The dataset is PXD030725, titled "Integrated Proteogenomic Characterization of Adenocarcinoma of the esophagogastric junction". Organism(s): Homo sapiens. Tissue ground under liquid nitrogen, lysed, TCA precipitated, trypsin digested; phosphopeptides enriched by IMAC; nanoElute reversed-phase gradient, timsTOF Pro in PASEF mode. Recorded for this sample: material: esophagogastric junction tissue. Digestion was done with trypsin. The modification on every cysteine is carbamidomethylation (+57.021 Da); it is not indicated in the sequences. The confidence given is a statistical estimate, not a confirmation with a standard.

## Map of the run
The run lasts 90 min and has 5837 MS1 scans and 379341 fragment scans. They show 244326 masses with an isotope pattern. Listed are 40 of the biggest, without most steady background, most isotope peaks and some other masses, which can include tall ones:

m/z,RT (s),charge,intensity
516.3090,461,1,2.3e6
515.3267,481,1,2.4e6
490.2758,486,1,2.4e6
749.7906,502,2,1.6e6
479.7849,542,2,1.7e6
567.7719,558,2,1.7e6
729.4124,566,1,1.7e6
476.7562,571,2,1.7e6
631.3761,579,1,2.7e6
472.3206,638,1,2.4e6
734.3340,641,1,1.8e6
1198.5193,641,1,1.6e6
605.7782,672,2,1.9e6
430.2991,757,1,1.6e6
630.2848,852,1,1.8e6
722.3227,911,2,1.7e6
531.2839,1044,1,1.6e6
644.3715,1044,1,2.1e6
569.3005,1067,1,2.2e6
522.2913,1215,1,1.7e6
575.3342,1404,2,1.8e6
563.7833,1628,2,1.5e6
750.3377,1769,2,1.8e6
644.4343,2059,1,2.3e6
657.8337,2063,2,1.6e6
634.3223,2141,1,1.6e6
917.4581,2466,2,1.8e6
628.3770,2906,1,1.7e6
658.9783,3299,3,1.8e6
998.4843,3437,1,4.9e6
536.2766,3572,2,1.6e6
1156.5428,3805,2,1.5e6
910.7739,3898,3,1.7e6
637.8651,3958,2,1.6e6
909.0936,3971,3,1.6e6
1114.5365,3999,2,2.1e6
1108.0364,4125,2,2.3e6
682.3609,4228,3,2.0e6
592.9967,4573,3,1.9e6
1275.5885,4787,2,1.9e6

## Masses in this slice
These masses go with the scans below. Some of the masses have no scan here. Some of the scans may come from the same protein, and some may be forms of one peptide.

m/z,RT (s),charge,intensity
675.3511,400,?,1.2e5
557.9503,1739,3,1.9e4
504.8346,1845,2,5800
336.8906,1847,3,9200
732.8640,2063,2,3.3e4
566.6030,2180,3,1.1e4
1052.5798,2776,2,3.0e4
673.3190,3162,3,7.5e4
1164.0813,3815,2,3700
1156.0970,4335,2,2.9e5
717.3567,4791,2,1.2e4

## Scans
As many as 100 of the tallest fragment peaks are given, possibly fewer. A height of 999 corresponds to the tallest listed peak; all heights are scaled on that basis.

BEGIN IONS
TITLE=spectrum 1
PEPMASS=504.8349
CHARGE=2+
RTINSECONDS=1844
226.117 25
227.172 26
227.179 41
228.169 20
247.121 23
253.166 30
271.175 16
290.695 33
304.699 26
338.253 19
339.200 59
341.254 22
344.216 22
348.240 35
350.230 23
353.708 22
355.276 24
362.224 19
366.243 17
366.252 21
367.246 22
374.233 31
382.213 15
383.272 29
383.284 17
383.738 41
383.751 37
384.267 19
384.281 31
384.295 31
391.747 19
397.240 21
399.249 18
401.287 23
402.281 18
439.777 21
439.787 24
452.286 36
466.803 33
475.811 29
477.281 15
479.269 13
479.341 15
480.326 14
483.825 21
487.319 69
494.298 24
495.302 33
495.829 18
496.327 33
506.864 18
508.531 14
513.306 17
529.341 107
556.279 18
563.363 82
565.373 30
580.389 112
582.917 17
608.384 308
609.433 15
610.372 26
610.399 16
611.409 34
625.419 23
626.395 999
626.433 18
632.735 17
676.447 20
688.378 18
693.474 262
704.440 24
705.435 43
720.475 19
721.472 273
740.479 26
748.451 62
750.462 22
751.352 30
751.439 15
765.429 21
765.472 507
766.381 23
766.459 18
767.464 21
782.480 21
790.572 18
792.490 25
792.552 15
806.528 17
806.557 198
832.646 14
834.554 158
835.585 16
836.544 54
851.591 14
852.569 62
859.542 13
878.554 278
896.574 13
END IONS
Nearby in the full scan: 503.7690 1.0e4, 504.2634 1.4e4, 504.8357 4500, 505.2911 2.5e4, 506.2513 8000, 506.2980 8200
Best hit: LLRPQILR (confident)
Fragment assignments:
226.117  int PQ
227.179  b2
271.175  y2-NH3
304.699  b5^2
339.200  int PQI
355.276  a3
366.252  b3-NH3
383.272  b3
384.267  y3-NH3
391.747  y6^2
401.287  y3
439.787  y7-NH3^2
452.286  int PQIL
480.326  b4
495.302  int LRPQ
495.829  p-H2O^2
496.327  p-NH3^2
529.341  y4
580.389  a5
608.384  b5
626.395  y5
693.474  a6
704.440  b6-NH3
721.472  b6
765.472  y6-NH3
782.480  y6
806.557  a7
834.554  b7
878.554  y7-NH3

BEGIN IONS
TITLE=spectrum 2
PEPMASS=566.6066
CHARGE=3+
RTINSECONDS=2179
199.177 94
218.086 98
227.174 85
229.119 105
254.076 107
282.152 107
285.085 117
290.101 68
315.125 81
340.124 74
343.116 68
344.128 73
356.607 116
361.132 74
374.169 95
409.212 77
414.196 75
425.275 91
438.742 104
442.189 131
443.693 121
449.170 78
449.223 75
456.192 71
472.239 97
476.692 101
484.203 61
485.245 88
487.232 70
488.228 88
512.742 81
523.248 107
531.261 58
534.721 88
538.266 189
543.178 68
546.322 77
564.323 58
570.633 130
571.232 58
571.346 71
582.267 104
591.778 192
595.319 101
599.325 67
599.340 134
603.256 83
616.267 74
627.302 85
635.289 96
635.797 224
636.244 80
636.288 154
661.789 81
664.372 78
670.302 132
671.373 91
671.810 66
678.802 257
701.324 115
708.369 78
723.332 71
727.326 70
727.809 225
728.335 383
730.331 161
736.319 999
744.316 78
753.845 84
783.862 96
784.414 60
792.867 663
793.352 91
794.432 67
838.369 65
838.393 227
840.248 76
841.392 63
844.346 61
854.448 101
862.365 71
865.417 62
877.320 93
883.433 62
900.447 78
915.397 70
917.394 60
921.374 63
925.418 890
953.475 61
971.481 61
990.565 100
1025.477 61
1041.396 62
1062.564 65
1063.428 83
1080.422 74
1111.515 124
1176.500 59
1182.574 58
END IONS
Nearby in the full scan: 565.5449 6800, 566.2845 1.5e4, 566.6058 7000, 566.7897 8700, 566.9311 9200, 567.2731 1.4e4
Best hit: LLDSSASVSHYEFSR (confident)
Fragment assignments:
199.177  a2
227.174  b2
229.119  int LD
361.132  int DSSA
409.212  y3
487.232  int VSHY
512.742  y8^2
538.266  y4
591.778  y10^2
635.289  y11^2
636.288  b12-H2O^2
670.302  y12-NH3^2
678.802  y12^2
701.324  y5
727.326  y13-H2O^2
727.809  y13-NH3^2
736.319  y13^2
783.862  y14-H2O^2
792.867  y14^2
838.393  y6
925.418  y7
1111.515  y9
1182.574  y10

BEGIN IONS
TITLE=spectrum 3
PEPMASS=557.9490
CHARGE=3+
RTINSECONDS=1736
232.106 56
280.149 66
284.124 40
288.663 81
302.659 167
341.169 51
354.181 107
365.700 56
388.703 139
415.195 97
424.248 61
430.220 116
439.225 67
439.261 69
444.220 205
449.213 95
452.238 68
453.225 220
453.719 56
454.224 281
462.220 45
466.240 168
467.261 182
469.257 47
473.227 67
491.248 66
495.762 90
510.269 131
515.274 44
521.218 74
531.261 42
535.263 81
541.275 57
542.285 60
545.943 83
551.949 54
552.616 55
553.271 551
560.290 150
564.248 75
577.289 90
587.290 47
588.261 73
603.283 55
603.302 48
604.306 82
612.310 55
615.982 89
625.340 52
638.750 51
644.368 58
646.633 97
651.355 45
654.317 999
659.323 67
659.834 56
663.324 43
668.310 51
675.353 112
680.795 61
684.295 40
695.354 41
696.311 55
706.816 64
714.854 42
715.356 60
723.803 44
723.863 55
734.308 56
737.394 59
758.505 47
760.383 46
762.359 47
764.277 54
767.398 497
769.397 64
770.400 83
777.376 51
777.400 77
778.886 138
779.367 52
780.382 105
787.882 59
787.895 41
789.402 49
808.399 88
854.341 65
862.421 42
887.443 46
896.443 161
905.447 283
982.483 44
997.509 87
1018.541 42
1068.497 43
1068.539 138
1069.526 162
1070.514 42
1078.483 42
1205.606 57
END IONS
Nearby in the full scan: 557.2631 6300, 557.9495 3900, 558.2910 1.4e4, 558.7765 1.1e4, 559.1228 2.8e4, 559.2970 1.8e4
Best hit: PQQLHATEITSSGFR (confident)
Fragment assignments:
302.659  b5^2
354.181  b3
388.703  b7^2
439.261  a4
444.220  b8-H2O^2
449.213  y4-NH3
453.225  b8^2
466.240  y4
467.261  b4
535.263  y5-H2O
551.949  p-H2O^3
553.271  y5
560.290  b10^2
587.290  b5-NH3
603.302  y11^2
604.306  b5
654.317  y6
659.834  y12^2
675.353  b6
714.854  y13-H2O^2
715.356  y13-NH3^2
723.863  y13^2
767.398  y7
778.886  y14-H2O^2
779.367  y14-NH3^2
787.895  y14^2
887.443  b8-H2O
896.443  y8
905.447  b8
997.509  y9
1018.541  b9
1068.539  y10
1205.606  y11

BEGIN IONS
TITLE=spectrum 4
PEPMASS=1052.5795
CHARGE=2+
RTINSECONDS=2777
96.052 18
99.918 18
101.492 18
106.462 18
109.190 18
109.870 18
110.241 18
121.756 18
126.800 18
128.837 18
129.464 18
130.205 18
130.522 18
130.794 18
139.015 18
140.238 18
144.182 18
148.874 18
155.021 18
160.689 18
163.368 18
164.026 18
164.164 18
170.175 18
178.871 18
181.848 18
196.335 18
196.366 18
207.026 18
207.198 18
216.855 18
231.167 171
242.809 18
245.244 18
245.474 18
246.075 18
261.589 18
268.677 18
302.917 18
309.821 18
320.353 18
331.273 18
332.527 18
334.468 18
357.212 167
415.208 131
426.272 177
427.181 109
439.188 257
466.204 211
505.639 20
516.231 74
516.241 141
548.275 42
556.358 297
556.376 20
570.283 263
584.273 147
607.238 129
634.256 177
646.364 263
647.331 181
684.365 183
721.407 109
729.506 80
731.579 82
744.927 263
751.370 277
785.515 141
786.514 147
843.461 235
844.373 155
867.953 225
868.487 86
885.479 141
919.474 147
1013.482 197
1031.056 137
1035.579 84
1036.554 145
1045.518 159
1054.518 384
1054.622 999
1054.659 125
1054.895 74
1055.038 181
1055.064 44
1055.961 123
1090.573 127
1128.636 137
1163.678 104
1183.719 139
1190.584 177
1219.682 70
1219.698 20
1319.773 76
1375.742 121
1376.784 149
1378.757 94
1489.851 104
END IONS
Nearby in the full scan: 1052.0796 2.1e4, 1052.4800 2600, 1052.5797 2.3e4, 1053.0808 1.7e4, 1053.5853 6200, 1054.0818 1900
Best hit: MARGPGPLGRPRPDTVAMPK (possible) / ALRAAAGPLARDTLSPEPAAR (unlikely)
The fragments do not clearly separate these candidates.
Fragment assignments, assuming the first:
570.283  b6
646.364  y6
1090.573  b11

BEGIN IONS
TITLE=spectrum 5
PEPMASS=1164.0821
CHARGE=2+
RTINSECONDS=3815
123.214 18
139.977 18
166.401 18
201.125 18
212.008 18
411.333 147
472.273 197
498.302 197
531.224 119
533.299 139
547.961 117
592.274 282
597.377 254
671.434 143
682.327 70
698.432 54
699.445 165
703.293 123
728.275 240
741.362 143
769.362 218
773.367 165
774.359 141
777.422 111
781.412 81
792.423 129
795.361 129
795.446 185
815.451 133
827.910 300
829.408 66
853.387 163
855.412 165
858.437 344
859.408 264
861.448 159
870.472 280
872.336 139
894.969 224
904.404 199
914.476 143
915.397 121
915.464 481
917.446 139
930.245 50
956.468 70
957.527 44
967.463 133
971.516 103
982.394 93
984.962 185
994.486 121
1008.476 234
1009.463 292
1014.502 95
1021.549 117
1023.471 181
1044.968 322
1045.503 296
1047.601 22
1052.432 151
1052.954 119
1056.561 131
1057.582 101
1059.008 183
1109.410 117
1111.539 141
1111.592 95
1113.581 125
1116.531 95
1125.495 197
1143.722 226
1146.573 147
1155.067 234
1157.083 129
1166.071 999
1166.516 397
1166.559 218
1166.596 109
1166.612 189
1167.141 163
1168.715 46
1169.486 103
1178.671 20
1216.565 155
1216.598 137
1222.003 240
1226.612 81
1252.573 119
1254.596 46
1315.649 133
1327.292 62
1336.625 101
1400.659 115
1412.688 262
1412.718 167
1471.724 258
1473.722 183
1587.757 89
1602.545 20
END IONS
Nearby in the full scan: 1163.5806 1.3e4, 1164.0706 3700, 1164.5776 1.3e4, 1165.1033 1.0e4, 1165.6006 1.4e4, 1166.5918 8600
Best hit: VLVWVTDGGSSDPVGPPM(+15.99)QELK (probable)
Fragment assignments:
498.302  b4
597.377  b5
698.432  b6
795.446  b7-H2O
858.437  y7
870.472  b8
915.464  y8
1008.476  y19^2
1111.592  y10
1155.067  p-H2O^2
1216.598  b12
1226.612  y11
1400.659  y13
1412.718  b14

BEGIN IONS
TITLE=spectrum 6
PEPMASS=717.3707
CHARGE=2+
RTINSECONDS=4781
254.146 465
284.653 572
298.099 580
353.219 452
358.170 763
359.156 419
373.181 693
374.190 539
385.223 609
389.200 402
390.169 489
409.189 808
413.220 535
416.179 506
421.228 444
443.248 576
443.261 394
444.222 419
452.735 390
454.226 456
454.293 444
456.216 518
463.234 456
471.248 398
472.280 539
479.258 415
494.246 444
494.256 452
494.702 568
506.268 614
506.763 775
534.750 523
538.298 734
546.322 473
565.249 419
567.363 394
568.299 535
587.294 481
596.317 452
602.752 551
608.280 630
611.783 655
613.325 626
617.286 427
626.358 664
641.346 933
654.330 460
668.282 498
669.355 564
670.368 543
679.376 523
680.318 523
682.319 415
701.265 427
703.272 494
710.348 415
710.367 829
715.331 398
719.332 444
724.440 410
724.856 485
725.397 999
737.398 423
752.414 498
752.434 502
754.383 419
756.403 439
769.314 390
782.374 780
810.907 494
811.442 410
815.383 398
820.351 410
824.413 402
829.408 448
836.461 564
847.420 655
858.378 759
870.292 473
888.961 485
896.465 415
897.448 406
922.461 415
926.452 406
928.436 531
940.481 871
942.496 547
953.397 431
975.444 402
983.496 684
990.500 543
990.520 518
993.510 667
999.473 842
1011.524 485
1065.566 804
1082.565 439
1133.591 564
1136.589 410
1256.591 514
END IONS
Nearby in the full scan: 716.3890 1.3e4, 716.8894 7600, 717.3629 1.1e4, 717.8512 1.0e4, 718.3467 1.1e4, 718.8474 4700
Best hit: VSWAPALGSAAALGY (possible)
Fragment assignments:
373.181  b3
444.222  b4
494.256  y5
725.397  b7
922.461  b10-H2O
940.481  b10
990.520  y11
993.510  b11-H2O
1011.524  b11
1082.565  b12

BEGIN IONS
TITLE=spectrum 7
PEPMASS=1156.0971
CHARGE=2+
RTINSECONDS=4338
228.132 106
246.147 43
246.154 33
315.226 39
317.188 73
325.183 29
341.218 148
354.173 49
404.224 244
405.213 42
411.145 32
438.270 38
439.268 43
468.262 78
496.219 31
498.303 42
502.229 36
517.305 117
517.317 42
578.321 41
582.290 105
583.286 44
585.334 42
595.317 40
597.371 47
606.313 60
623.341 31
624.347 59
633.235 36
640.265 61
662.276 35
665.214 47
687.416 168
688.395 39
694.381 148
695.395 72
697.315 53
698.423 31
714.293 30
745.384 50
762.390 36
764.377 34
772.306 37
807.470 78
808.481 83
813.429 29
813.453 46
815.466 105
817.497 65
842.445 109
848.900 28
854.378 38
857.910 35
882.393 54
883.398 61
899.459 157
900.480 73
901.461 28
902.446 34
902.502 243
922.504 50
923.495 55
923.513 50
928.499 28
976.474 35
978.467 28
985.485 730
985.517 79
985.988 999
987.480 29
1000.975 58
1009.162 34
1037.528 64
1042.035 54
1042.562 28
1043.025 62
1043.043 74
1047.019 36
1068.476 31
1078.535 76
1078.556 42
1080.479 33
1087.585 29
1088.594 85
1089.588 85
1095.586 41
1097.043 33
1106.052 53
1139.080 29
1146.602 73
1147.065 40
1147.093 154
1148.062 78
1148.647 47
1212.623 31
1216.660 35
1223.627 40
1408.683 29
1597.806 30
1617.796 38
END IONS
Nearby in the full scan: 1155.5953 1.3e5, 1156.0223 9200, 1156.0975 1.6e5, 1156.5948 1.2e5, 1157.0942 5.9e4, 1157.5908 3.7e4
Relative to scan 5, this peptide measures about 15.97 Da lighter. The peaks in common include scan 5's b4, b5 and b6.
Best hit: VLVWVTDGGSSDPVGPPMQELK (probable)
Fragment assignments:
498.303  b4
517.305  y4
597.371  b5
698.423  b6
745.384  y6
813.453  b7
842.445  y7
848.900  y17-H2O^2
857.910  y17^2
899.459  y8
1078.556  y10-NH3
1095.586  y10
1147.093  p-H2O^2

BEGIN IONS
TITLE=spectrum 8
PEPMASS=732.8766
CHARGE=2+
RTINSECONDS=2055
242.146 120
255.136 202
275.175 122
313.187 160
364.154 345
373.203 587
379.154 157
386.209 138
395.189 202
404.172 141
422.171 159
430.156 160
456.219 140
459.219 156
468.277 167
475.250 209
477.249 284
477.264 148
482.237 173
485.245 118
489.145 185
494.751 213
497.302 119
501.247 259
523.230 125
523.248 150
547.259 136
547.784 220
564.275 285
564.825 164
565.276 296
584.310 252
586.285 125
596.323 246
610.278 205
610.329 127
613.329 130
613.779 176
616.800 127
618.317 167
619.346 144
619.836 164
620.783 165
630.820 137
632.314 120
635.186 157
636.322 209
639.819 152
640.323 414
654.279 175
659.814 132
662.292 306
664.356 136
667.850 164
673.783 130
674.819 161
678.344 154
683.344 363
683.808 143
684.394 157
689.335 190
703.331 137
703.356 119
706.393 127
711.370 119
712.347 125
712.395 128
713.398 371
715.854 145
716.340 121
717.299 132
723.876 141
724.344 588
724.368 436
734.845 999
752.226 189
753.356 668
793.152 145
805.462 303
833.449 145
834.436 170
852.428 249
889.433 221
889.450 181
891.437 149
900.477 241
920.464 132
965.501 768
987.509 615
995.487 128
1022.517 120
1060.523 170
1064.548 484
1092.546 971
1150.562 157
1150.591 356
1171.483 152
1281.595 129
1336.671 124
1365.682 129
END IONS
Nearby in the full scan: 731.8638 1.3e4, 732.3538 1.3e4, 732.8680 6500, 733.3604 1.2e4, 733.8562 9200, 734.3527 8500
Best hit: unidentified

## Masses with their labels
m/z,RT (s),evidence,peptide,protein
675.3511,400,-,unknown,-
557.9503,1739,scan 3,PQQLHATEITSSGFR,VWA1
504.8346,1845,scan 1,LLRPQILR,VWA1
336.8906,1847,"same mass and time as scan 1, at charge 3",LLRPQILR,VWA1
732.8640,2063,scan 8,unknown,-
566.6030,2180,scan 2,LLDSSASVSHYEFSR,VWA1
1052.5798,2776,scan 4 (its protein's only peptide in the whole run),MARGPGPLGRPRPDTVAMPK (only a guess),"TMEM183A (or a close relative), if the peptide is right (rests on one peptide)"
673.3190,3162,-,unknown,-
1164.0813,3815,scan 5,VLVWVTDGGSSDPVGPPM(+15.99)QELK,VWA1
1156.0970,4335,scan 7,VLVWVTDGGSSDPVGPPMQELK,VWA1
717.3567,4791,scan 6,VSWAPALGSAAALGY (uncertain),"VWA1, if the peptide is right"

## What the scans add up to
- Scans 1, 2, 3, 5 and 7: 4 peptides of von Willebrand factor A domain-containing protein 1 (VWA1, Q6PCB0). These scans cover residues 38-52, 138-159, 215-229 and 291-298 of its 445 residues. Scan 6 may belong here too.